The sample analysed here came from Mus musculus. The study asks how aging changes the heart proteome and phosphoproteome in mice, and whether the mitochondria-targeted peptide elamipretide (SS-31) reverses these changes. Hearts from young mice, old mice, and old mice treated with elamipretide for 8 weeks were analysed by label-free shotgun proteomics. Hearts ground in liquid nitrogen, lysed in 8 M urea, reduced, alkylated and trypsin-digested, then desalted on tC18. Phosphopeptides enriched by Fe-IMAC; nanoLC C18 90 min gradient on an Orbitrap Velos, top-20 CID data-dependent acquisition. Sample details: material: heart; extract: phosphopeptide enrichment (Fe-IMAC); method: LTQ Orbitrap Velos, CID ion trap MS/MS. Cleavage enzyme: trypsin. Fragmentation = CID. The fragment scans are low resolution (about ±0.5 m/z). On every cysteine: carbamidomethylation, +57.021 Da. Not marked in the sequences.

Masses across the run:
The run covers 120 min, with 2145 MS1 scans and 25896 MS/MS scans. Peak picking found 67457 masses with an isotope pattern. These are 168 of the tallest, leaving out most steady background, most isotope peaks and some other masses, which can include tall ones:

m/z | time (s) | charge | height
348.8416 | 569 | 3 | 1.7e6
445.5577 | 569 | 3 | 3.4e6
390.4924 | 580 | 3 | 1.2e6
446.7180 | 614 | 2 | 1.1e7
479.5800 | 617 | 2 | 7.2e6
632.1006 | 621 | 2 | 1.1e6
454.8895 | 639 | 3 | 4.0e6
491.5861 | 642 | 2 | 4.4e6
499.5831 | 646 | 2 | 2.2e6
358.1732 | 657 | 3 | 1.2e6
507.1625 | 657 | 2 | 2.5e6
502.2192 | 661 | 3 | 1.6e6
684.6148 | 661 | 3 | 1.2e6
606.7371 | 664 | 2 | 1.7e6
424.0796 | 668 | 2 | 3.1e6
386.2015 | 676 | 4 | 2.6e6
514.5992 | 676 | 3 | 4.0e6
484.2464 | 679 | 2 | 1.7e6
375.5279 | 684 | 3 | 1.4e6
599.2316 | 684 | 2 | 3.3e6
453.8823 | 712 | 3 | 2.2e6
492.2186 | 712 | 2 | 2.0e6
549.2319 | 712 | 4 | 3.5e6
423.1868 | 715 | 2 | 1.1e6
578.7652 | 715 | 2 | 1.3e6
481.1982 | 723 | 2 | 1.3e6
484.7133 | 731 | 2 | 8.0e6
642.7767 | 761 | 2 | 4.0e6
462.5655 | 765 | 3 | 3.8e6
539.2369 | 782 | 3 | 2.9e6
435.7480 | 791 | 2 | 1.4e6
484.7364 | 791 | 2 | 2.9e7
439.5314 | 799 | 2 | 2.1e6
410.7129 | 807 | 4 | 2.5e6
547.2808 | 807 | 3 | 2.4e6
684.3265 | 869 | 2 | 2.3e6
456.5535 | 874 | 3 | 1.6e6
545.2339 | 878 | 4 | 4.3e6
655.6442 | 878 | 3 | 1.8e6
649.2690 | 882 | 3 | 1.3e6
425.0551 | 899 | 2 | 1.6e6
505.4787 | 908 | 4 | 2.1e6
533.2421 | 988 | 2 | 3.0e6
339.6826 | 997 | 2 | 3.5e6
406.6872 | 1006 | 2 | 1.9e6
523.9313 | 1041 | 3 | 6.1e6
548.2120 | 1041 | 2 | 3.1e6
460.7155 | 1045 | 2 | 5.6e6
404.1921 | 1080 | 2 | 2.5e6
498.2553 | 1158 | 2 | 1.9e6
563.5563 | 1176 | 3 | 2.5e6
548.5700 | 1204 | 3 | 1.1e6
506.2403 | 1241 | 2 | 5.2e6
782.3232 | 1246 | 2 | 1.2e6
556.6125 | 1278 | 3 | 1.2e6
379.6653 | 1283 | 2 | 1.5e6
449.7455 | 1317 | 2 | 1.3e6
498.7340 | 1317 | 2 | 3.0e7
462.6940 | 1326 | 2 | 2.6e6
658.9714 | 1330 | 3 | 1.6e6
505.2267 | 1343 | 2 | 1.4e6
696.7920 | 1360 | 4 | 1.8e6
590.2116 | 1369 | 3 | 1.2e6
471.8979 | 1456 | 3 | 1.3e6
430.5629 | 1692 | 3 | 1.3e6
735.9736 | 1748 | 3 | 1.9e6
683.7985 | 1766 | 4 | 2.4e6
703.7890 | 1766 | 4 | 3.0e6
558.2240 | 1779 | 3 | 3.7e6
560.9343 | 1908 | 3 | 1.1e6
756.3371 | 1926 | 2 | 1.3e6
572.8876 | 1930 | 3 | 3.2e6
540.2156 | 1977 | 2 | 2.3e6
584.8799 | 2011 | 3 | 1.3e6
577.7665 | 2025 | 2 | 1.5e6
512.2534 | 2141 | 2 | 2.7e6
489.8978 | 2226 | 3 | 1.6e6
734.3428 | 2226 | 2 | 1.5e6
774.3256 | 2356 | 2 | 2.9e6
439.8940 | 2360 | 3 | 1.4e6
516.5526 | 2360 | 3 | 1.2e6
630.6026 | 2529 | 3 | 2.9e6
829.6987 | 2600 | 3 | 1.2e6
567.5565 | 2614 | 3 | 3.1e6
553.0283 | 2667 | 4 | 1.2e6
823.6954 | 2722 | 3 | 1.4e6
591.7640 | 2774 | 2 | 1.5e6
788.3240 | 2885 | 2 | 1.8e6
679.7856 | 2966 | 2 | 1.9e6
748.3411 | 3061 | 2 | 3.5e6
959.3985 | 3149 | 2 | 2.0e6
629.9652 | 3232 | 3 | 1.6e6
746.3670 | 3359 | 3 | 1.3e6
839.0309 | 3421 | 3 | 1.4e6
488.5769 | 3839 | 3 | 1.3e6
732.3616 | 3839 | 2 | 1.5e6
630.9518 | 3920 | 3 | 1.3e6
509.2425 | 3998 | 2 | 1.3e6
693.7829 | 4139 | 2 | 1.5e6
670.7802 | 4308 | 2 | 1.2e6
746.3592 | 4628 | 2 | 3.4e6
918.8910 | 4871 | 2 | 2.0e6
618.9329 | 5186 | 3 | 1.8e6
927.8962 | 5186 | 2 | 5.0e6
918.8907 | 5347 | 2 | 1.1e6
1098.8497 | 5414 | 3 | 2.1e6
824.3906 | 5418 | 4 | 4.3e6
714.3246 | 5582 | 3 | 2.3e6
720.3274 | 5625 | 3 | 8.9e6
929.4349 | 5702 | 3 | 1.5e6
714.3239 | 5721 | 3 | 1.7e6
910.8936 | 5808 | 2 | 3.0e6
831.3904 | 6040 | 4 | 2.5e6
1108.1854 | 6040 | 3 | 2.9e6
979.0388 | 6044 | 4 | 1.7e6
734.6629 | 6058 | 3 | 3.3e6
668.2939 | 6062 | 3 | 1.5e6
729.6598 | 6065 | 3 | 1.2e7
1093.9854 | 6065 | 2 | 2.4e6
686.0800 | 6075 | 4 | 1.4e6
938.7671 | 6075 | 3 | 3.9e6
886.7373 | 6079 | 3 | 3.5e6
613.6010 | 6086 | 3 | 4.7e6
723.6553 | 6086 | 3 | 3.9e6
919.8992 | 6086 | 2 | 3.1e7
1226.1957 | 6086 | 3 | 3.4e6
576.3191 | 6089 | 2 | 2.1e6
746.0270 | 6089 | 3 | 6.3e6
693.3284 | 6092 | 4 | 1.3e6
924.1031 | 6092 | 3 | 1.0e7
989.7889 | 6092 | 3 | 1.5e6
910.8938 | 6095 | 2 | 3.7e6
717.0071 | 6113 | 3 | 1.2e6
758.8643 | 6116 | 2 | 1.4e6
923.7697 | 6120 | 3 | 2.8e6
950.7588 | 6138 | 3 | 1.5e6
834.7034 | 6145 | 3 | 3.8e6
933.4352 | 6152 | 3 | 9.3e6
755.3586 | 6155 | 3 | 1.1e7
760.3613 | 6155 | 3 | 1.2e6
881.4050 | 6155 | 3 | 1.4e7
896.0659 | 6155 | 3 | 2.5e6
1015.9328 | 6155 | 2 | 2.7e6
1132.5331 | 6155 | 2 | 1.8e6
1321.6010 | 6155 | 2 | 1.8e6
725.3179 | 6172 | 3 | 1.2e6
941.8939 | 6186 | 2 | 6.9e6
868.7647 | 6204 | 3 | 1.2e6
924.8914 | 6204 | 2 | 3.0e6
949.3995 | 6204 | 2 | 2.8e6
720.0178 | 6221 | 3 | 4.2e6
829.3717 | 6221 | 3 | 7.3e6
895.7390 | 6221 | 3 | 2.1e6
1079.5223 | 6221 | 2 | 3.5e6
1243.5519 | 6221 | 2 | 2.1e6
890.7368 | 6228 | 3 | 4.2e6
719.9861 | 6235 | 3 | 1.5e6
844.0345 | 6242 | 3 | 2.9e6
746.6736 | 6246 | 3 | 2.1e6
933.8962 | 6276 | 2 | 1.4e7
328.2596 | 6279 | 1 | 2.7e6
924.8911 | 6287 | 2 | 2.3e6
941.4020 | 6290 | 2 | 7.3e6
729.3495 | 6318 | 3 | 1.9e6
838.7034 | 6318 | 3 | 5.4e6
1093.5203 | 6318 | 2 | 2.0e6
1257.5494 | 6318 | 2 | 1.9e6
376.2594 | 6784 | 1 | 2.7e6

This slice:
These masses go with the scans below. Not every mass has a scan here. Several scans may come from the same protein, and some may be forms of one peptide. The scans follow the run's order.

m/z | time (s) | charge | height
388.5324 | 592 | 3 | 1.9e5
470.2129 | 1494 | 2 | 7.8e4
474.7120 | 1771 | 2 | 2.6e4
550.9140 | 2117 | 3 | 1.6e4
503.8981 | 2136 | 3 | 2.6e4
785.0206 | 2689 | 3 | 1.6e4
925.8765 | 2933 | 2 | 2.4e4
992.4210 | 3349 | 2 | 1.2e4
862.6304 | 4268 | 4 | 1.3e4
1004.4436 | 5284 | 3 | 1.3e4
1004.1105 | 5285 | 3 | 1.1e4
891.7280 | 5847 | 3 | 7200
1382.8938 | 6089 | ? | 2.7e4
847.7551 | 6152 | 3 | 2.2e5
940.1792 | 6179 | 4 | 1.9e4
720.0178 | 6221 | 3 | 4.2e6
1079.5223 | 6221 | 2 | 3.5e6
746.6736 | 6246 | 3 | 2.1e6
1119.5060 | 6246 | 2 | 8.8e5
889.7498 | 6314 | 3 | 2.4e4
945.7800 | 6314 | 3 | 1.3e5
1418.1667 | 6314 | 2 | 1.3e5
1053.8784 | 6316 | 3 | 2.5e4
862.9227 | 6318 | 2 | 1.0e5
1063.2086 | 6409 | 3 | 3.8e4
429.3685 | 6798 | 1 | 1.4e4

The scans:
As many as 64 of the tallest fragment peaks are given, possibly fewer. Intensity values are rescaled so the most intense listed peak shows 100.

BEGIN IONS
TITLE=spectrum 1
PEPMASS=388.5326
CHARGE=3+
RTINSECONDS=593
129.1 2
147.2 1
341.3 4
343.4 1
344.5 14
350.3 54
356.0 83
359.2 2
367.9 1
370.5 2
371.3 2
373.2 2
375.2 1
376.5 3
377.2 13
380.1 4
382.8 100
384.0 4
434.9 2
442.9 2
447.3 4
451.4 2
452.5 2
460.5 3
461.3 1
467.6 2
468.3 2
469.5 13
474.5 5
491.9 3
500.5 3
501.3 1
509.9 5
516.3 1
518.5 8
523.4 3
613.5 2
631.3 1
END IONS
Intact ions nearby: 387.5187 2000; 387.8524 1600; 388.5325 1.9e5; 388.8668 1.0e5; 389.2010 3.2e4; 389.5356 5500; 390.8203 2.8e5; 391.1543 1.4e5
Annotation:
m/z 382.8: parent-H2O+++
m/z 460.5: b10-H3PO4++
m/z 469.5: y10-H3PO4++
m/z 518.5: y10++
m/z 613.5: y6
Peptide: KTS[Phospho]GPPKGPSK (confidence 70%) / KT[Phospho]SGPPKGPSK (confidence 15%) / KTSGPPKGPS[Phospho]K (confidence 10%)
Positional isomers that this scan does not fully resolve.

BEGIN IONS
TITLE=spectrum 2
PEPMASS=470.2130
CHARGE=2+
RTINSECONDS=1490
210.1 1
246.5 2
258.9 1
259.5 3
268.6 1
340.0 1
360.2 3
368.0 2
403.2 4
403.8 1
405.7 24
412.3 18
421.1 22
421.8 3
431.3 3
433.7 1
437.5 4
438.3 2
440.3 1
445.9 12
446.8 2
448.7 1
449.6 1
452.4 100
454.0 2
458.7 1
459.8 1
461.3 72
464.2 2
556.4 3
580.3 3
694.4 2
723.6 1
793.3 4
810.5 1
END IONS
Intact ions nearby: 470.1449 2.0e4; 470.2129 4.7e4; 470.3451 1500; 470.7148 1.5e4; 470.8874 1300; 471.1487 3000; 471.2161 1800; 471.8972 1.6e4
Annotation:
m/z 360.2: y3
m/z 405.7: y7++
m/z 421.1: parent-H3PO4++
m/z 461.3: parent-H2O++
m/z 556.4: y5
m/z 580.3: b5
m/z 694.4: b6
Peptide: [Acetyl]-SSS[Phospho]PVNVK (confidence 65%) / none of these (confidence 35%)

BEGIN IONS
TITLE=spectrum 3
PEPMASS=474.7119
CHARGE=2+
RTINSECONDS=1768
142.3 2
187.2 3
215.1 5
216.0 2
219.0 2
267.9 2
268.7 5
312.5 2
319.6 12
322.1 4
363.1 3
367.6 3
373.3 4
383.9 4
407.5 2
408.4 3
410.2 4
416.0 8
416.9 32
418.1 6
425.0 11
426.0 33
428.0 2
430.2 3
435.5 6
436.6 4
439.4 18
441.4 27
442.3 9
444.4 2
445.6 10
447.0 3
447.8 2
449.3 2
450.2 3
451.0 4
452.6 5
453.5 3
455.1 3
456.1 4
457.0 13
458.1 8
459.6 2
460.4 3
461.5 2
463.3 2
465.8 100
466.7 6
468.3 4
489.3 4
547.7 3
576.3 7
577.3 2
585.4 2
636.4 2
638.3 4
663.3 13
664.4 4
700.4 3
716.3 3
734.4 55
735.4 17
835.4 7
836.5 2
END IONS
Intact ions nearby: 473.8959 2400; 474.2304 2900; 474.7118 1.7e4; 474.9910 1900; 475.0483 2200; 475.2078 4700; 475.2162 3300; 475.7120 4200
Annotation:
m/z 187.2: a2
m/z 215.1: b2
m/z 373.3: b4
m/z 426.0: parent-H3PO4++
m/z 460.4: b5
m/z 465.8: parent-H2O++
m/z 489.3: y3
m/z 576.3: y4
m/z 577.3: y4 13C
m/z 636.4: y6-H3PO4
m/z 663.3: y5
m/z 664.4: y5 13C
m/z 716.3: y6-H2O
m/z 734.4: y6
m/z 735.4: y6 13C
m/z 835.4: y7
m/z 836.5: y7 13C
Peptide: ITASSS[Phospho]FR (confidence 90%) / ITASS[Phospho]SFR (confidence 10%)
Positional isomers that this scan does not fully resolve.

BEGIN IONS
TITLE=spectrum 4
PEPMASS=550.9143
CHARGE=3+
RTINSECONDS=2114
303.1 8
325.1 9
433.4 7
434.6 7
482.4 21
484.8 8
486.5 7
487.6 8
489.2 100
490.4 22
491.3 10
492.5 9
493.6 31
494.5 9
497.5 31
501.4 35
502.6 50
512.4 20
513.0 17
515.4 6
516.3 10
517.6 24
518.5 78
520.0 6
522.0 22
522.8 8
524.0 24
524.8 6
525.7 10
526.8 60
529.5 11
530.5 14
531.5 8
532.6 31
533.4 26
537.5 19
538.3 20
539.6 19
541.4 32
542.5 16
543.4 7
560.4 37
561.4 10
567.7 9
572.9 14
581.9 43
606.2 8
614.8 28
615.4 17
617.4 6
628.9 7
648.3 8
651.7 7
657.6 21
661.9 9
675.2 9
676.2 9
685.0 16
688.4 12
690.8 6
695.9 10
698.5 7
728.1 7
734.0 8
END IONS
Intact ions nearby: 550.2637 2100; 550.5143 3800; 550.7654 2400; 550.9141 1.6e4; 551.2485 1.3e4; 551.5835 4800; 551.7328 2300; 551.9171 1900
Annotation:
m/z 303.1: y2
m/z 325.1: b4-H3PO4 or b6++
m/z 482.4: b8++
m/z 489.2: y4
m/z 490.4: y4 13C
m/z 497.5: b9-H3PO4++
m/z 502.6: y8++
m/z 518.5: parent-H3PO4+++
m/z 532.6: b10-H3PO4++
m/z 560.4: y5
m/z 581.9: b10++
m/z 614.8: y10++
m/z 648.3: b6
m/z 688.4: y6
m/z 698.5: y11++
m/z 734.0: y12++
Peptide: SPAS[Phospho]PKWEQAGEQR (confidence 80%) / S[Phospho]PASPKWEQAGEQR (confidence 15%)
Positional isomers that this scan does not fully resolve.

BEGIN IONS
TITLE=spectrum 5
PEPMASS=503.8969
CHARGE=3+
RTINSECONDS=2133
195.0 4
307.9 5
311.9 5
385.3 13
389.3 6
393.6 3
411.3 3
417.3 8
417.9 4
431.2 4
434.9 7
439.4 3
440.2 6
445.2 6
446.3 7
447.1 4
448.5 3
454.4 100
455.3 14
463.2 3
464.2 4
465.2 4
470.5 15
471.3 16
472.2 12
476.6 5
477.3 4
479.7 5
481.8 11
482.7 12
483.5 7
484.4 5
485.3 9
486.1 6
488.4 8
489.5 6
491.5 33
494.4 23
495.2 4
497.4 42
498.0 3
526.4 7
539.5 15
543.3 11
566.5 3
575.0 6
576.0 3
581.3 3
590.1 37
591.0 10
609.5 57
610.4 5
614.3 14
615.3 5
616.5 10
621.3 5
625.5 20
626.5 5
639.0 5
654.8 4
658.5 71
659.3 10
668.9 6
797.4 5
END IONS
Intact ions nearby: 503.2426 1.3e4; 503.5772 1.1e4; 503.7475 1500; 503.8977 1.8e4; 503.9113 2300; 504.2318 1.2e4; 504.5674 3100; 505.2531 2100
Annotation:
m/z 195.0: b2
m/z 454.4: y3-H2O
m/z 455.3: y3-H2O 13C
m/z 543.3: y4
m/z 609.5: y12-H3PO4++ or y11++
m/z 614.3: y5
m/z 615.3: y5 13C
m/z 658.5: y12++
m/z 797.4: b8
Peptide: GHPS[Phospho]PLAGVAACHR (confidence 99%)

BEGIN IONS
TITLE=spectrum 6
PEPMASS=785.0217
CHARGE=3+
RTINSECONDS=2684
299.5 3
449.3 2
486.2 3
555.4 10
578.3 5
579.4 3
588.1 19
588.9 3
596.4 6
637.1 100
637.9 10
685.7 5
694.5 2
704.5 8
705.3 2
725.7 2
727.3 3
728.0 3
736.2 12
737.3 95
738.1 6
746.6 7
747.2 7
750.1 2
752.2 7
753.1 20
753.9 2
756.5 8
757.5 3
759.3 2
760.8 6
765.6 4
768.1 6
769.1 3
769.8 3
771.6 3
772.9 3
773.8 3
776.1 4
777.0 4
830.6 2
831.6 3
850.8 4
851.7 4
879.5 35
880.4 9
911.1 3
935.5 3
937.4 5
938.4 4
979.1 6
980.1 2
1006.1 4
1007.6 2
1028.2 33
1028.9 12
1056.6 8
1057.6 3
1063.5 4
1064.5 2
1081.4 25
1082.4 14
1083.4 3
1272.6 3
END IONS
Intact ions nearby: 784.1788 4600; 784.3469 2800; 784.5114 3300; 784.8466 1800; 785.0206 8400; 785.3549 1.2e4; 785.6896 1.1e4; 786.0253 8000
Annotation:
m/z 449.3: b6-H2O
m/z 555.4: y5
m/z 578.3: b7-H2O
m/z 588.1: y11-H3PO4++
m/z 596.4: b7
m/z 637.1: y11++
m/z 694.5: y12++
m/z 704.5: y6-H2O or y21-H3PO4+++
m/z 737.3: y21+++
m/z 830.6: y16-H3PO4++
m/z 879.5: y16++
m/z 979.1: y19-H3PO4++
m/z 1007.6: y20-H3PO4++
m/z 1028.2: y19++
m/z 1063.5: b12-H2O
m/z 1064.5: b12-H2O 13C
m/z 1081.4: b12
m/z 1082.4: b12 13C
m/z 1272.6: y11
Peptide: SGPGPAEPGSEDPPLSRS[Phospho]PGPER (confidence 90%) / SGPGPAEPGSEDPPLS[Phospho]RSPGPER (confidence 5%)
Positional isomers that this scan does not fully resolve.

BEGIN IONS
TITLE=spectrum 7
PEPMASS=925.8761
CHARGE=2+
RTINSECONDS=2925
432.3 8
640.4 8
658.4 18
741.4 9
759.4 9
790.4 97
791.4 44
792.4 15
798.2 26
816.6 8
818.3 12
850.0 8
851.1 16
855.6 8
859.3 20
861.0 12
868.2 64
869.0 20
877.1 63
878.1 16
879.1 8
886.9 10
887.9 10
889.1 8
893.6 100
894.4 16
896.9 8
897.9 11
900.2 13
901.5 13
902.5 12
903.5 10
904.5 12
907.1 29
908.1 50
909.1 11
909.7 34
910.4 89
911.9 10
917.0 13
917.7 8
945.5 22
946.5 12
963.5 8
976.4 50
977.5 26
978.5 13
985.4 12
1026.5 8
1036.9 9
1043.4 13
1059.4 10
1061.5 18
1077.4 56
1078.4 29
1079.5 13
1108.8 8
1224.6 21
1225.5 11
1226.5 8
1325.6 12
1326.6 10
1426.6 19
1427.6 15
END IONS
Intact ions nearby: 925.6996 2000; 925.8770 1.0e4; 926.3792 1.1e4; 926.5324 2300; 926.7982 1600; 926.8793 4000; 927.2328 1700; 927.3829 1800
Annotation:
m/z 432.3: y3
m/z 790.4: y6
m/z 791.4: y6 13C
m/z 877.1: parent-H3PO4++
m/z 904.5: a9
m/z 917.0: parent-H2O++
m/z 963.5: b10-H3PO4
m/z 976.4: y8
m/z 977.5: y8 13C
m/z 1043.4: b10-H2O
m/z 1061.5: b10
m/z 1077.4: y9
m/z 1078.4: y9 13C
m/z 1224.6: y10
m/z 1225.5: y10 13C
m/z 1325.6: y11
m/z 1326.6: y11 13C
m/z 1426.6: y12
m/z 1427.6: y12 13C
Peptide: ASS[Phospho]VTTFTGEPNM[Oxidation]CPR (confidence 50%) / AS[Phospho]SVTTFTGEPNM[Oxidation]CPR (confidence 45%)
Positional isomers that this scan does not fully resolve.

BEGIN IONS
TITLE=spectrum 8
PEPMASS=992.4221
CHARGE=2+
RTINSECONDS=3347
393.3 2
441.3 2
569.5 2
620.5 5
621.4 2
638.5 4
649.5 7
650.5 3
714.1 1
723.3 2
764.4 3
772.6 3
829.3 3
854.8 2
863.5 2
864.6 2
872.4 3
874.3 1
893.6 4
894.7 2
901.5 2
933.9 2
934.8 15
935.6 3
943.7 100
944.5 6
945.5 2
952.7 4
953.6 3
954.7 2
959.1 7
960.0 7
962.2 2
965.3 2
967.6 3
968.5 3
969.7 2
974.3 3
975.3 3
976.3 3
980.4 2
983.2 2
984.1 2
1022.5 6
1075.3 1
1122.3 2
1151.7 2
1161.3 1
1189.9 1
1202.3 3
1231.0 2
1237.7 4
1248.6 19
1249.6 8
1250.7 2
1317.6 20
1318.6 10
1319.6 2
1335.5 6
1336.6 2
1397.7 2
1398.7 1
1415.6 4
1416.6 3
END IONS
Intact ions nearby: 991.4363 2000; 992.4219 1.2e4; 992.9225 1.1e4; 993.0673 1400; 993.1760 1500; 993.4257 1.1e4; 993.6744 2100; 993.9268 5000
Annotation:
m/z 393.3: y3
m/z 638.5: b6-H3PO4
m/z 649.5: y5
m/z 650.5: y5 13C
m/z 764.4: y6
m/z 872.4: y14++
m/z 893.6: y7
m/z 894.7: y7 13C
m/z 943.7: parent-H3PO4++
m/z 1022.5: y8
m/z 1237.7: b11-H3PO4
m/z 1248.6: y10
m/z 1249.6: y10 13C
m/z 1317.6: y11-H3PO4
m/z 1318.6: y11-H3PO4 13C
m/z 1335.5: b11
m/z 1336.6: b11 13C
m/z 1415.6: y11
m/z 1416.6: y11 13C
Peptide: [Gln->pyro-Glu]-QESLKS[Phospho]PEEEDQQAFR (confidence 99%)

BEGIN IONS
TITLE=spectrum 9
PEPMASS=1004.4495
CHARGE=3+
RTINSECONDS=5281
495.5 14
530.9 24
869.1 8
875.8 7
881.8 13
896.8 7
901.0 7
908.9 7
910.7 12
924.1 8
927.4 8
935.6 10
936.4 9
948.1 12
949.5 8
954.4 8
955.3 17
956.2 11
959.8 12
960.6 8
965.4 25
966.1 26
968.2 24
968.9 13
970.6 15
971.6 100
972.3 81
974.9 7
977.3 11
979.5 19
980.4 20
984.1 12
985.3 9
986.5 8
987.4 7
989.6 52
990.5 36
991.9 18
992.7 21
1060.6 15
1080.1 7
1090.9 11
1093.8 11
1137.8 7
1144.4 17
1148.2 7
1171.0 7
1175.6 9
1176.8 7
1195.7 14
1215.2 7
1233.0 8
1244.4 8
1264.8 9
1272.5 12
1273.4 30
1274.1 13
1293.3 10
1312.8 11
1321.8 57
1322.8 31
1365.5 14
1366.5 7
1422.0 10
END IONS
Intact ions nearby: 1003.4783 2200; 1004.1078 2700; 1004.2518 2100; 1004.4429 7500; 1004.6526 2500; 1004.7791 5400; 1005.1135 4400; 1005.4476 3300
Annotation:
m/z 530.9: y10++
m/z 896.8: y17++
m/z 910.7: y26+++
m/z 971.6: parent-H3PO4+++
m/z 989.6: y9
m/z 990.5: y9 13C
m/z 1060.6: y10
m/z 1144.4: y21++
m/z 1175.6: y11
m/z 1244.4: y23++
m/z 1272.5: b26-H3PO4++ or y25-H3PO4++
m/z 1273.4: y24++
m/z 1312.8: b26-H2O++ or y25-H2O++
m/z 1321.8: y25++ or b26++
m/z 1365.5: y26++
m/z 1422.0: y27++
Peptide: APLSPGVTTT[Phospho]LTDDEDAADAPGTFSMGHR selected as M+1 (confidence 35%) / APLSPGVTTTLT[Phospho]DDEDAADAPGTFSMGHR selected as M+1 (confidence 25%) / APLSPGVTT[Phospho]TLTDDEDAADAPGTFSMGHR selected as M+1 (confidence 15%) / APLSPGVT[Phospho]TTLTDDEDAADAPGTFSMGHR selected as M+1 (confidence 5%) / none of these (confidence 20%)
Positional isomers that this scan does not fully resolve.

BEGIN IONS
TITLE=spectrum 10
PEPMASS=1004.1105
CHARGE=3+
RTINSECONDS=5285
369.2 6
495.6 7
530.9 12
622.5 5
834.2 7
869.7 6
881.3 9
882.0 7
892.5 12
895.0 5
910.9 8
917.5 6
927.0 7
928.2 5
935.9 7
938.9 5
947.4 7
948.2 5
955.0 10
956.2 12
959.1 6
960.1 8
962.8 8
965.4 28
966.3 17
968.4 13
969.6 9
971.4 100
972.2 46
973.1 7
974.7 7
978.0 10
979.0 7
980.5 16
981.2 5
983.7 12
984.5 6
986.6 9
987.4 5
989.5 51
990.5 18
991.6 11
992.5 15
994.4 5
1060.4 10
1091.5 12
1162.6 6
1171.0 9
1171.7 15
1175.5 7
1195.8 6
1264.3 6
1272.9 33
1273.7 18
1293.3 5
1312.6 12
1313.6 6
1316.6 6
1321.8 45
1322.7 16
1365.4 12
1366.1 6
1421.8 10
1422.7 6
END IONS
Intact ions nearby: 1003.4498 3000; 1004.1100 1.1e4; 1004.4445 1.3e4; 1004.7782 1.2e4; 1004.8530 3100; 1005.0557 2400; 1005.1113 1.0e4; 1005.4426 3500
Annotation:
m/z 530.9: y10++
m/z 622.5: b7
m/z 834.2: b17-H3PO4++
m/z 869.7: b18-H3PO4++
m/z 892.5: y8
m/z 927.0: b19-H3PO4++
m/z 962.8: b20-H3PO4++
m/z 971.4: parent-H3PO4+++
m/z 980.5: y28+++
m/z 989.5: y9
m/z 990.5: y9 13C
m/z 1060.4: y10
m/z 1175.5: y11
m/z 1312.6: b26-H2O++ or y25-H2O++
m/z 1321.8: y25++ or b26++
m/z 1365.4: y26++
m/z 1421.8: y27++
Peptide: APLSPGVT[Phospho]TTLTDDEDAADAPGTFSMGHR (confidence 35%) / APLSPGVTTTLT[Phospho]DDEDAADAPGTFSMGHR (confidence 30%) / APLSPGVTT[Phospho]TLTDDEDAADAPGTFSMGHR (confidence 15%) / APLSPGVTTT[Phospho]LTDDEDAADAPGTFSMGHR (confidence 10%) / none of these (confidence 10%)
Positional isomers that this scan does not fully resolve.

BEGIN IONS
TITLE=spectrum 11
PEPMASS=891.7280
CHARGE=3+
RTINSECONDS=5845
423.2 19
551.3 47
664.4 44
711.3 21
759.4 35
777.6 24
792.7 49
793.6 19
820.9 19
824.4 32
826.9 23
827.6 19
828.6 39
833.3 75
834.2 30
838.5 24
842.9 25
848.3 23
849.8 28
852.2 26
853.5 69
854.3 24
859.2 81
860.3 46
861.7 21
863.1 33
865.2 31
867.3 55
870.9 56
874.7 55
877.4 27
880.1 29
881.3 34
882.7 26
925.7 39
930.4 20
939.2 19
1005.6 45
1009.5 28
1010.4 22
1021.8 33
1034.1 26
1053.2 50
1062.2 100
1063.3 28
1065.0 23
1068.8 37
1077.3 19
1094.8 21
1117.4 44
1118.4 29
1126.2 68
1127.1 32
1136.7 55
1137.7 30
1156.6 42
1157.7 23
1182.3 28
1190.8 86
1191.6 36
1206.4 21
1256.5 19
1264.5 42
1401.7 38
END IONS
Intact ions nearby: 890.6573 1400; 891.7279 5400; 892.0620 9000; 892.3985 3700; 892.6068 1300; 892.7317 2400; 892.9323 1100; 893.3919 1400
Annotation:
m/z 423.2: y3
m/z 551.3: y4
m/z 664.4: y5
m/z 759.4: y12++
m/z 826.9: b15++
m/z 833.3: y13++
m/z 859.2: parent-H3PO4+++
m/z 882.7: y14++
m/z 1005.6: b18++
m/z 1009.5: b10
m/z 1010.4: b10 13C
m/z 1021.8: y8
m/z 1062.2: b19++
m/z 1077.3: b20-H3PO4++
m/z 1126.2: b20++
m/z 1136.7: y9
m/z 1137.7: y9 13C
m/z 1156.6: b11
m/z 1157.7: b11 13C
m/z 1190.8: b21++
m/z 1264.5: b22++
Peptide: RAGAEGSS[Phospho]NVFSM[Oxidation]FDQTQIQEFK (confidence 50%) / RAGAEGS[Phospho]SNVFSM[Oxidation]FDQTQIQEFK (confidence 40%)
Positional isomers that this scan does not fully resolve.

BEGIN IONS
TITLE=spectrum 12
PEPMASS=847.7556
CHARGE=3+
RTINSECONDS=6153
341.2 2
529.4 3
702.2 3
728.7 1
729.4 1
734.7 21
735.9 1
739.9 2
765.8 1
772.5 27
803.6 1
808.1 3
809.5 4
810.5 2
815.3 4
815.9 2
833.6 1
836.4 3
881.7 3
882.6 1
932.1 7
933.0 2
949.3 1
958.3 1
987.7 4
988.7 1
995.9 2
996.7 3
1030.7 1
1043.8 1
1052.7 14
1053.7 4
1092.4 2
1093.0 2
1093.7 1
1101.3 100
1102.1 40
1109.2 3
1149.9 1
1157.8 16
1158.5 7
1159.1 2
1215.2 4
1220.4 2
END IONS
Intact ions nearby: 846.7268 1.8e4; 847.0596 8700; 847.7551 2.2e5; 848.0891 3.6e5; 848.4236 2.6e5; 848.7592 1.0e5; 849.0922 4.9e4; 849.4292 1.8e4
Annotation:
m/z 341.2: b3
m/z 529.4: y4
m/z 734.7: y18+++
m/z 772.5: y19+++
m/z 808.1: y13++
m/z 815.3: parent-H3PO4+++
m/z 881.7: y14++
m/z 932.1: y15++
m/z 995.9: y16++
m/z 1052.7: y17++
m/z 1101.3: y18++
m/z 1157.8: y19++
Peptide: INLPIQTFSALNFRETS[Phospho]PEQR (confidence 80%) / INLPIQTFSALNFRET[Phospho]SPEQR (confidence 5%) / none of these (confidence 15%)
Positional isomers that this scan does not fully resolve.

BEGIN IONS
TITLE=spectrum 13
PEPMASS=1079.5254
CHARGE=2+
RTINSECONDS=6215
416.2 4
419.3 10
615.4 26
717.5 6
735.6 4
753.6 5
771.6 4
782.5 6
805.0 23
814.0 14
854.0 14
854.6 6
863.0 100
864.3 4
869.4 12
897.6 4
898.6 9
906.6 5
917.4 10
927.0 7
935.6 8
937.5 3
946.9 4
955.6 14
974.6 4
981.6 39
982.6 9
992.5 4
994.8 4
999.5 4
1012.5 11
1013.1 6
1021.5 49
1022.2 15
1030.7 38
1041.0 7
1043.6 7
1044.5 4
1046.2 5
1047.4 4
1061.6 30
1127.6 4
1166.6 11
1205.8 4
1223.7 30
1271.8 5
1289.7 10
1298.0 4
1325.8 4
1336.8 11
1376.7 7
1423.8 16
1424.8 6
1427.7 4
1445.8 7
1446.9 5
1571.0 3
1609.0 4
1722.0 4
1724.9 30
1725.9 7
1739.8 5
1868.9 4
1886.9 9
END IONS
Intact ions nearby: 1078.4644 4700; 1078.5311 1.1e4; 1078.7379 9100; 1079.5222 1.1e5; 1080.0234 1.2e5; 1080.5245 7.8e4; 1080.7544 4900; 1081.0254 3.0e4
Annotation:
m/z 416.2: b5-H2O
m/z 419.3: y3
m/z 615.4: y5
m/z 717.5: b8-H2O
m/z 735.6: b8
m/z 771.6: y7-H3PO4
m/z 782.5: y6
m/z 814.0: y16-H3PO4++
m/z 854.0: y16-H2O++
m/z 863.0: y16++
m/z 869.4: y7
m/z 898.6: y17++
m/z 906.6: y19-H3PO4++
m/z 917.4: b10-H2O
m/z 927.0: y18++
m/z 935.6: b10
m/z 955.6: y19++
m/z 974.6: b11-H2O
m/z 981.6: y9-H3PO4
m/z 992.5: b11
m/z 1030.7: parent-H3PO4++
m/z 1061.6: b12-H2O or y9-H2O
m/z 1166.6: y10
m/z 1205.8: y11-H2O
m/z 1223.7: y11
m/z 1271.8: b14-H2O
m/z 1289.7: b14
m/z 1325.8: y13-H3PO4
m/z 1336.8: y12
m/z 1376.7: b15
m/z 1423.8: y13
m/z 1424.8: y13 13C
m/z 1445.8: b16-H3PO4
m/z 1446.9: b16-H3PO4 13C
m/z 1722.0: b18-H2O
m/z 1724.9: y16
m/z 1725.9: y16 13C
m/z 1739.8: b18
m/z 1868.9: b19-H2O
m/z 1886.9: b19
Peptide: TFGGAPGFSLGSPLSS[Phospho]PVFPR (confidence 98%)

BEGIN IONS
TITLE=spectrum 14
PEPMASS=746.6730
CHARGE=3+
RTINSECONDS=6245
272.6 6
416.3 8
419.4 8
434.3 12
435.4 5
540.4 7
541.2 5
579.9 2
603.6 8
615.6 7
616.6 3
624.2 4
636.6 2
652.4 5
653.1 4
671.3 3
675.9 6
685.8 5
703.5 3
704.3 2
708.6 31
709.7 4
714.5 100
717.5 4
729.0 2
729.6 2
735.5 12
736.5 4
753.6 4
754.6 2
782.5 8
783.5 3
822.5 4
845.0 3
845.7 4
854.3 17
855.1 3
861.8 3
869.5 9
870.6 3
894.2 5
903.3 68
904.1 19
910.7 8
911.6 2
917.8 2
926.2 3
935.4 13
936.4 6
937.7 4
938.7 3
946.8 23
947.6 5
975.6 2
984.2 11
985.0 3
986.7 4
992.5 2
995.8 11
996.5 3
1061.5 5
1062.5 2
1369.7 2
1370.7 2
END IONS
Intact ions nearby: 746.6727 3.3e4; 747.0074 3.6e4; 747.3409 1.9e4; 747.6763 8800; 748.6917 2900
Relative to scan 13, this peptide measures about 79.96 Da heavier. Shared peaks include scan 13's b8, b11, y3, y5, y6 and y7. Shifted by that mass, divided by the ion's charge: scan 13's b14 to 1369.7, y16++ to 903.3, y19++ to 995.8.
Annotation:
m/z 416.3: b5-H2O
m/z 419.4: y3
m/z 434.3: b5
m/z 540.4: y9++
m/z 603.6: y11-H3PO4++
m/z 615.6: y5
m/z 616.6: y5 13C
m/z 652.4: y11++
m/z 703.5: y13-H3PO4++
m/z 708.6: y12++
m/z 717.5: b8-H2O
m/z 729.0: b15++
m/z 735.5: b8
m/z 736.5: b8 13C
m/z 782.5: y6
m/z 783.5: y6 13C
m/z 822.5: b9
m/z 854.3: y16-H3PO4++ or y15++
m/z 869.5: y7
m/z 870.6: y7 13C
m/z 903.3: y16++
m/z 910.7: b18++
m/z 935.4: b19-H3PO4++ or b10
m/z 946.8: y19-H3PO4++
m/z 984.2: b19++
m/z 992.5: b11
m/z 995.8: y19++
m/z 1369.7: b14
m/z 1370.7: b14 13C
Peptide: TFGGAPGFSLGS[Phospho]PLSS[Phospho]PVFPR (confidence 98%)

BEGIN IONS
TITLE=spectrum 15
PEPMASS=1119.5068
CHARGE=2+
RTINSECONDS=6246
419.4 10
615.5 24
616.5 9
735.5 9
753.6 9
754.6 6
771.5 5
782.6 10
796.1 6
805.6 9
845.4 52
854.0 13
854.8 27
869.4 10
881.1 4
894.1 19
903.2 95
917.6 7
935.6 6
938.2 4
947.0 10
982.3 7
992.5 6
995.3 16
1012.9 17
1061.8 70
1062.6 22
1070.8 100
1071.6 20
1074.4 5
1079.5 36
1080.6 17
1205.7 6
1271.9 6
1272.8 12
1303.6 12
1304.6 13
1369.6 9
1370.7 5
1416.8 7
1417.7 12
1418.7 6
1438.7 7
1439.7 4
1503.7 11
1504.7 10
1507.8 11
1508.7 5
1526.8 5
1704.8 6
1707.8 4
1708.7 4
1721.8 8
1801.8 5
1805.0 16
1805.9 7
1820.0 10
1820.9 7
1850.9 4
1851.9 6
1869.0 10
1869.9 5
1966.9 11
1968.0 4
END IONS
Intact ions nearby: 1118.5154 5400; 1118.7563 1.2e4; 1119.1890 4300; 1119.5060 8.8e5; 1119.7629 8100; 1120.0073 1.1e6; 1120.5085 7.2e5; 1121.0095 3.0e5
Same neutral mass as scan 14, in a different charge state and at about the same time. Recurring here: that scan's b8, b11, b14, y3, y5, y6, y7 and y16++.
Annotation:
m/z 419.4: y3
m/z 615.5: y5
m/z 616.5: y5 13C
m/z 735.5: b8
m/z 771.5: y7-H3PO4
m/z 782.6: y6
m/z 805.6: y15-H3PO4++
m/z 845.4: y15-H2O++
m/z 854.0: y16-H3PO4++
m/z 854.8: y15++
m/z 869.4: y7
m/z 894.1: y16-H2O++
m/z 903.2: y16++
m/z 917.6: b10-H2O
m/z 935.6: b10
m/z 992.5: b11
m/z 1061.8: b12-H3PO4
m/z 1070.8: parent-H3PO4++
m/z 1079.5: y9
m/z 1080.6: y9 13C
m/z 1205.7: y11-H3PO4
m/z 1271.9: b14-H3PO4
m/z 1303.6: y11
m/z 1369.6: b14
m/z 1370.7: b14 13C
m/z 1416.8: y12
m/z 1438.7: b15-H2O
m/z 1439.7: b15-H2O 13C
m/z 1503.7: y13
m/z 1504.7: y13 13C
m/z 1707.8: y15
m/z 1708.7: y15 13C
m/z 1721.8: b18-H3PO4
m/z 1801.8: b18-H2O
m/z 1805.0: y16
m/z 1805.9: y16 13C
m/z 1820.0: b18
m/z 1820.9: b18 13C
m/z 1869.0: b19-H3PO4
m/z 1869.9: b19-H3PO4 13C
m/z 1966.9: b19
m/z 1968.0: b19 13C
Peptide: TFGGAPGFSLGS[Phospho]PLSS[Phospho]PVFPR (confidence 95%) / TFGGAPGFSLGS[Phospho]PLS[Phospho]SPVFPR (confidence 5%)
Positional isomers that this scan does not fully resolve.

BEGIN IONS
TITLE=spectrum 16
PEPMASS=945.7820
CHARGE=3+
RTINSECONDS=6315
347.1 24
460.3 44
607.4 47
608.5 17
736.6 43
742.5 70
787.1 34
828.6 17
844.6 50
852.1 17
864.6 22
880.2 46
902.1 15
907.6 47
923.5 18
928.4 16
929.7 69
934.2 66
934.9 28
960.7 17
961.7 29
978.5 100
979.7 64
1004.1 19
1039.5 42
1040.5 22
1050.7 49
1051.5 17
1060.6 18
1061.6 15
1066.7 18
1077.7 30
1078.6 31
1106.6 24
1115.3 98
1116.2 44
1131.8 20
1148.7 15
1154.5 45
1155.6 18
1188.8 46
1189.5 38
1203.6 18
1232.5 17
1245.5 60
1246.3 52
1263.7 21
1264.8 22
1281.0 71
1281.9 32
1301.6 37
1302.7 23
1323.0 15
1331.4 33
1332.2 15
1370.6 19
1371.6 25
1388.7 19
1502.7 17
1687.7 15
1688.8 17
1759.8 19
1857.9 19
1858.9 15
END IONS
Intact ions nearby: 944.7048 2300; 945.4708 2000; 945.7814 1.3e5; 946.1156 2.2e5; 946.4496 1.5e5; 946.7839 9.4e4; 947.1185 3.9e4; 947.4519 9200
Annotation:
m/z 460.3: y4
m/z 607.4: y5
m/z 608.5: y5 13C
m/z 736.6: y6
m/z 742.5: b14-H2O++
m/z 787.1: b15++
m/z 844.6: b16++
m/z 864.6: y7
m/z 880.2: b17++
m/z 929.7: b18++
m/z 978.5: y8
m/z 979.7: y8 13C
m/z 1039.5: b10
m/z 1040.5: b10 13C
m/z 1050.7: b20++
m/z 1060.6: y9-NH3
m/z 1061.6: y9-NH3 13C
m/z 1077.7: y9
m/z 1115.3: b21++
m/z 1131.8: y21-H2O++
m/z 1148.7: y10
m/z 1154.5: b11
m/z 1155.6: b11 13C
m/z 1188.8: b22++
m/z 1245.5: b23++
m/z 1263.7: y11
m/z 1281.0: b24++
m/z 1301.6: b12
m/z 1302.7: b12 13C
m/z 1331.4: b25++
m/z 1370.6: b13-H2O
m/z 1388.7: b13
m/z 1687.7: b16
m/z 1688.8: b16 13C
m/z 1857.9: b18
m/z 1858.9: b18 13C
Peptide: APSY[Phospho]GAGELLDFSLADAVNQEFLATR (confidence 60%) / APS[Phospho]YGAGELLDFSLADAVNQEFLATR (confidence 40%)
Positional isomers that this scan does not fully resolve.

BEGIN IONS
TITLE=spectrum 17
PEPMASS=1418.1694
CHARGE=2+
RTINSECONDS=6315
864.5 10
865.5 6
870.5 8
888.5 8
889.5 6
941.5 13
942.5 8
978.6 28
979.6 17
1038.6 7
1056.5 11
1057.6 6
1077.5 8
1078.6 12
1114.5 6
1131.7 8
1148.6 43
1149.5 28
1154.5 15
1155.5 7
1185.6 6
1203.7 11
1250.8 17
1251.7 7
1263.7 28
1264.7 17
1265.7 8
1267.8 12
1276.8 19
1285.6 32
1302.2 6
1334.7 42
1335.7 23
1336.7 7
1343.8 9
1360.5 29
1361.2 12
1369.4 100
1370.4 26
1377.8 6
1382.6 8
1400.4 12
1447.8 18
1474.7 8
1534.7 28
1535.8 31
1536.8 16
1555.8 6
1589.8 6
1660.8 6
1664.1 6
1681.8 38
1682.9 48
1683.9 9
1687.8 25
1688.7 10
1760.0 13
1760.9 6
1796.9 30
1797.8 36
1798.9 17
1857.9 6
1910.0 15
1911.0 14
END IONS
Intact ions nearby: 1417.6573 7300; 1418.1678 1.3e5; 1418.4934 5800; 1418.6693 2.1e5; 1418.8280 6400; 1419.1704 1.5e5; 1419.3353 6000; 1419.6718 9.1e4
Annotation:
m/z 864.5: y7
m/z 865.5: y7 13C
m/z 941.5: b10-H3PO4
m/z 942.5: b10-H3PO4 13C
m/z 978.6: y8
m/z 979.6: y8 13C
m/z 1056.5: b11-H3PO4
m/z 1057.6: b11-H3PO4 13C
m/z 1077.5: y9
m/z 1131.7: y21-H2O++ or y10-NH3
m/z 1148.6: y10
m/z 1149.5: y10 13C
m/z 1154.5: b11
m/z 1155.5: b11 13C
m/z 1203.7: b12-H3PO4
m/z 1250.8: y23++
m/z 1263.7: y11
m/z 1264.7: y11 13C
m/z 1285.6: y24-H3PO4++
m/z 1334.7: y12
m/z 1335.7: y12 13C
m/z 1360.5: a13
m/z 1369.4: parent-H3PO4++
m/z 1382.6: y25++
m/z 1447.8: y13
m/z 1474.7: b15-H3PO4
m/z 1534.7: y14
m/z 1535.8: y14 13C
m/z 1589.8: b16-H3PO4
m/z 1660.8: b17-H3PO4
m/z 1681.8: y15
m/z 1682.9: y15 13C
m/z 1687.8: b16
m/z 1688.7: b16 13C
m/z 1760.0: b18-H3PO4
m/z 1760.9: b18-H3PO4 13C
m/z 1796.9: y16
m/z 1797.8: y16 13C
m/z 1857.9: b18
m/z 1910.0: y17
m/z 1911.0: y17 13C
Peptide: APS[Phospho]YGAGELLDFSLADAVNQEFLATR (confidence 99%)

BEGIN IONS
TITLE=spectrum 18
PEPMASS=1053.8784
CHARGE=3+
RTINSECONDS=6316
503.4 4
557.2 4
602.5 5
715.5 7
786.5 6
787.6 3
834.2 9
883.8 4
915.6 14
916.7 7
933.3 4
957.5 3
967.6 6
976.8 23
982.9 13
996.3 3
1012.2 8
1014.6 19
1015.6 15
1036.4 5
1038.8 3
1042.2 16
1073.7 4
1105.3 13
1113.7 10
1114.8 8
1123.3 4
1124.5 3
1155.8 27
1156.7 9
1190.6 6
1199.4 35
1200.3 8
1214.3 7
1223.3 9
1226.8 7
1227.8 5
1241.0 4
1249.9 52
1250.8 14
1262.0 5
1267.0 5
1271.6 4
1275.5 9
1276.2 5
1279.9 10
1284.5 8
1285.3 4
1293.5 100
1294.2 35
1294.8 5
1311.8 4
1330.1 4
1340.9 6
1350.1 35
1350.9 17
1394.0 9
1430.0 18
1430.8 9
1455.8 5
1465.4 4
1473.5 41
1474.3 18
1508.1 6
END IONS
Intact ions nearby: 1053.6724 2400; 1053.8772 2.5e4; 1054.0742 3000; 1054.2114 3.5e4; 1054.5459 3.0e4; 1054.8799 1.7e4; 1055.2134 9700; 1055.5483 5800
Annotation:
m/z 503.4: y4
m/z 602.5: y5
m/z 715.5: y6
m/z 786.5: y7
m/z 787.6: y7 13C
m/z 834.2: y15++
m/z 883.8: y16++
m/z 915.6: y8
m/z 916.7: y8 13C
m/z 976.8: y18++
m/z 982.9: y28+++
m/z 1012.2: y19++
m/z 1014.6: y9
m/z 1015.6: y9 13C
m/z 1073.7: b21++
m/z 1105.3: y21++
m/z 1113.7: y10
m/z 1114.8: y10 13C
m/z 1123.3: b22++
m/z 1155.8: y22++
m/z 1199.4: y23++
m/z 1223.3: b24++
m/z 1226.8: y11
m/z 1227.8: y11 13C
m/z 1249.9: y24++
m/z 1279.9: b25++
m/z 1293.5: y25++
m/z 1350.1: y26++
m/z 1394.0: b27++
m/z 1430.0: y27++
m/z 1473.5: y28++
Peptide: TLSCLSTSTDAASVVHSTDLVVEAIVENLK (confidence 99%)

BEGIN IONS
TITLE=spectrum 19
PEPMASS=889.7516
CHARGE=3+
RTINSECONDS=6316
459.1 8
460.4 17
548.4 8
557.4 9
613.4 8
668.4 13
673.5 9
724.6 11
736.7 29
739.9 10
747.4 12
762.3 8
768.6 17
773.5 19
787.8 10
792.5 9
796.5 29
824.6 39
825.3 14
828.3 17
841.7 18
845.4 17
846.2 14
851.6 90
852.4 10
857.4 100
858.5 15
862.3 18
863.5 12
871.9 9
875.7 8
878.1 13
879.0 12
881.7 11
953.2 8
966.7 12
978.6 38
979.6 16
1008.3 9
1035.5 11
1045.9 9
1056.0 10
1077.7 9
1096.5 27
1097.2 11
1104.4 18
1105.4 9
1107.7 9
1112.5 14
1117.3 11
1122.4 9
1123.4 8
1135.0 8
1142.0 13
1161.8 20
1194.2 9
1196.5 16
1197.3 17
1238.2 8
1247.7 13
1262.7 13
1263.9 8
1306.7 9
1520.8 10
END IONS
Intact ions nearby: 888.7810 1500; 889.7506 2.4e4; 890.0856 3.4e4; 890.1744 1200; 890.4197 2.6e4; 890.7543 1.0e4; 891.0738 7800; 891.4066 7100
Annotation:
m/z 459.1: b4
m/z 460.4: y4
m/z 724.6: y13++
m/z 773.5: b8-H3PO4
m/z 841.7: y15++
m/z 845.4: b16++
m/z 857.4: parent-H3PO4+++
m/z 966.7: b18++
m/z 978.6: y8
m/z 979.6: y8 13C
m/z 1035.5: b10-H3PO4
m/z 1077.7: y9
m/z 1122.4: b11-H3PO4
m/z 1123.4: b11-H3PO4 13C
m/z 1196.5: b22++
m/z 1238.2: b23-H2O++
m/z 1306.7: b13-H3PO4
Peptide: S[Phospho]YGAGELLDFSLADAVNQEFLATR (confidence 85%) / none of these (confidence 15%)

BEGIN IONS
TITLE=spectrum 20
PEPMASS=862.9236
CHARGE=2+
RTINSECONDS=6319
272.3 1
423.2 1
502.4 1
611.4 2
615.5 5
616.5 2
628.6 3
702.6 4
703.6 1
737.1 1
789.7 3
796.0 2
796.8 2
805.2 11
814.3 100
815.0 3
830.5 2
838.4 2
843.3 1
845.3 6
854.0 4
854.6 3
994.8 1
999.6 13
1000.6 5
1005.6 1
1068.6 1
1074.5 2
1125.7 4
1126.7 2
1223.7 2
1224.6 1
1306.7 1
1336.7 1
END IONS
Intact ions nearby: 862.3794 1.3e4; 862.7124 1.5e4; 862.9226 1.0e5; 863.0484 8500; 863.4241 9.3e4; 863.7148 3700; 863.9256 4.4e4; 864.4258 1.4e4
Annotation:
m/z 272.3: y2
m/z 615.5: y5
m/z 616.5: y5 13C
m/z 628.6: b7-H3PO4
m/z 702.6: y6
m/z 703.6: y6 13C
m/z 789.7: y7
m/z 805.2: b8-H2O or y15-H2O++
m/z 814.3: parent-H3PO4++
m/z 854.0: parent-H2O++
m/z 999.6: y9
m/z 1000.6: y9 13C
m/z 1068.6: y10-H3PO4
m/z 1125.7: y11-H3PO4
m/z 1126.7: y11-H3PO4 13C
m/z 1306.7: b13
Peptide: PGFSLGS[Phospho]PLSSPVFPR (confidence 99%)

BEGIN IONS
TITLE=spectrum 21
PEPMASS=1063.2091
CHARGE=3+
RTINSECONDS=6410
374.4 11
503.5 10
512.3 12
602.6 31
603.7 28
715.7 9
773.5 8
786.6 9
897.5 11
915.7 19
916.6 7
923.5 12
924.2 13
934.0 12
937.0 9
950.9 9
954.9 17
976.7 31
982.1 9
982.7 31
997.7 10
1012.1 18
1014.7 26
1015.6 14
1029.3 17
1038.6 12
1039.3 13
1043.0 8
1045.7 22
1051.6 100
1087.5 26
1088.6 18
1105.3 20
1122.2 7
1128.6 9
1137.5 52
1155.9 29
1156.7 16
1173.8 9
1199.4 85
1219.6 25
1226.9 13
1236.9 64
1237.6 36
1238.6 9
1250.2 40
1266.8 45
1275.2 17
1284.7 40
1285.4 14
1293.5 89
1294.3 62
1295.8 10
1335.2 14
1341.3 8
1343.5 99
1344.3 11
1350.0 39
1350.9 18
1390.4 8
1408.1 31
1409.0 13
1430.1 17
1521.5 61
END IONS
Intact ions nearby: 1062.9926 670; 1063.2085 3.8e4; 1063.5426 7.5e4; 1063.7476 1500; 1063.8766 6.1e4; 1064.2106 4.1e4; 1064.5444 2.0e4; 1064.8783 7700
Relative to scan 18, the neutral mass is about 27.99 Da heavier. Recurring here: scan 18's y19++, y21++, y22++, y23++, y25++, y26++, y27++ and y28+++. Moved by the same mass, divided by the ion's charge: scan 18's b22++ to 1137.5, b27++ to 1408.1.
Annotation:
m/z 374.4: y3
m/z 503.5: y4
m/z 602.6: y5
m/z 715.7: y6
m/z 773.5: b7-H2O
m/z 786.6: y7
m/z 915.7: y8
m/z 916.6: y8 13C
m/z 924.2: b18++ or y17-H2O++
m/z 976.7: y18++
m/z 982.7: y28+++
m/z 997.7: y9-NH3
m/z 1012.1: y19++
m/z 1014.7: y9
m/z 1015.6: y9 13C
m/z 1029.3: b20-H2O++
m/z 1105.3: y21++
m/z 1137.5: b22++
m/z 1155.9: y22++
m/z 1199.4: y23++
m/z 1226.9: y11
m/z 1236.9: b12
m/z 1293.5: y25++
m/z 1295.8: a13
m/z 1343.5: b26++
m/z 1350.0: y26++
m/z 1408.1: b27++
m/z 1430.1: y27++
m/z 1521.5: b29++
Peptide: [Formyl]-TLSCLSTSTDAASVVHSTDLVVEAIVENLK (confidence 85%) / none of these (confidence 15%)

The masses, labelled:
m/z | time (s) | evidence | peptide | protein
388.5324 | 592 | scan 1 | KTS[Phospho]GPPKGPSK (site uncertain) | Crip2
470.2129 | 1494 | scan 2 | [Acetyl]-SSS[Phospho]PVNVK (uncertain) | Hnrnpu, if the peptide is right
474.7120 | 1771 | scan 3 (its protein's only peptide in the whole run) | ITASSS[Phospho]FR (site uncertain) | Sh3gl1 (rests on one peptide)
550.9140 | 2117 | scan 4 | SPAS[Phospho]PKWEQAGEQR (site uncertain) | Nes
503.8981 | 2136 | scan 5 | GHPS[Phospho]PLAGVAACHR | Slc4a3
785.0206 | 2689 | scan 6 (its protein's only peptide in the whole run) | SGPGPAEPGSEDPPLSRS[Phospho]PGPER (site uncertain) | Egln1 (rests on one peptide)
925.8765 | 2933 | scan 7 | ASS[Phospho]VTTFTGEPNM[Oxidation]CPR (site uncertain) | Crip2
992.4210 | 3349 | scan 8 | [Gln->pyro-Glu]-QESLKS[Phospho]PEEEDQQAFR | Nes
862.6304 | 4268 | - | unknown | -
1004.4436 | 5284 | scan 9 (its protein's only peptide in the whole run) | APLSPGVTTT[Phospho]LTDDEDAADAPGTFSMGHR selected as M+1 (site uncertain) | Ccdc9b (rests on one peptide)
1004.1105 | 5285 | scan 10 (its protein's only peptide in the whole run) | APLSPGVT[Phospho]TTLTDDEDAADAPGTFSMGHR (site uncertain) | Ccdc9b (rests on one peptide)
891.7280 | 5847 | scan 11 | RAGAEGSS[Phospho]NVFSM[Oxidation]FDQTQIQEFK (site uncertain) | Myl11
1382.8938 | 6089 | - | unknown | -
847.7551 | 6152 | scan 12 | INLPIQTFSALNFRETS[Phospho]PEQR (site uncertain) | Des
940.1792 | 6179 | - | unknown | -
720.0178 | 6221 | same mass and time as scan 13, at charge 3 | TFGGAPGFSLGSPLSS[Phospho]PVFPR | Des
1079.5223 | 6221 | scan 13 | TFGGAPGFSLGSPLSS[Phospho]PVFPR | Des
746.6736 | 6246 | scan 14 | TFGGAPGFSLGS[Phospho]PLSS[Phospho]PVFPR | Des
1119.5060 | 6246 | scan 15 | TFGGAPGFSLGS[Phospho]PLSS[Phospho]PVFPR (site uncertain) | Des
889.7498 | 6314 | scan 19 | S[Phospho]YGAGELLDFSLADAVNQEFLATR | Des
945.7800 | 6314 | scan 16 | APSY[Phospho]GAGELLDFSLADAVNQEFLATR (site uncertain) | Des
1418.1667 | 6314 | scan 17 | APS[Phospho]YGAGELLDFSLADAVNQEFLATR | Des
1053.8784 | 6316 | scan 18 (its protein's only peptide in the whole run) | TLSCLSTSTDAASVVHSTDLVVEAIVENLK | Hadh (rests on one peptide)
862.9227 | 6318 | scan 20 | PGFSLGS[Phospho]PLSSPVFPR | Des
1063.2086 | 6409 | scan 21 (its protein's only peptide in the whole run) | [Formyl]-TLSCLSTSTDAASVVHSTDLVVEAIVENLK | Hadh (rests on one peptide)
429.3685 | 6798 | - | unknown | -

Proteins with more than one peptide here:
- Scans 1 and 7: 2 peptides of Cysteine-rich protein 2 (Crip2, Q9DCT8). These scans cover residues 102-128 of its 208 residues.
- Scans 4 and 8: 2 peptides of Nestin (Nes, Q6P5H2). These scans cover residues 726-741 and 1562-1575 of its 1864 residues.
- Scans 12, 13, 14, 15, 16, 17, 19 and 20: 5 peptides of Desmin (Des, P31001). These scans cover residues 17-37, 79-104 and 415-435 of its 469 residues.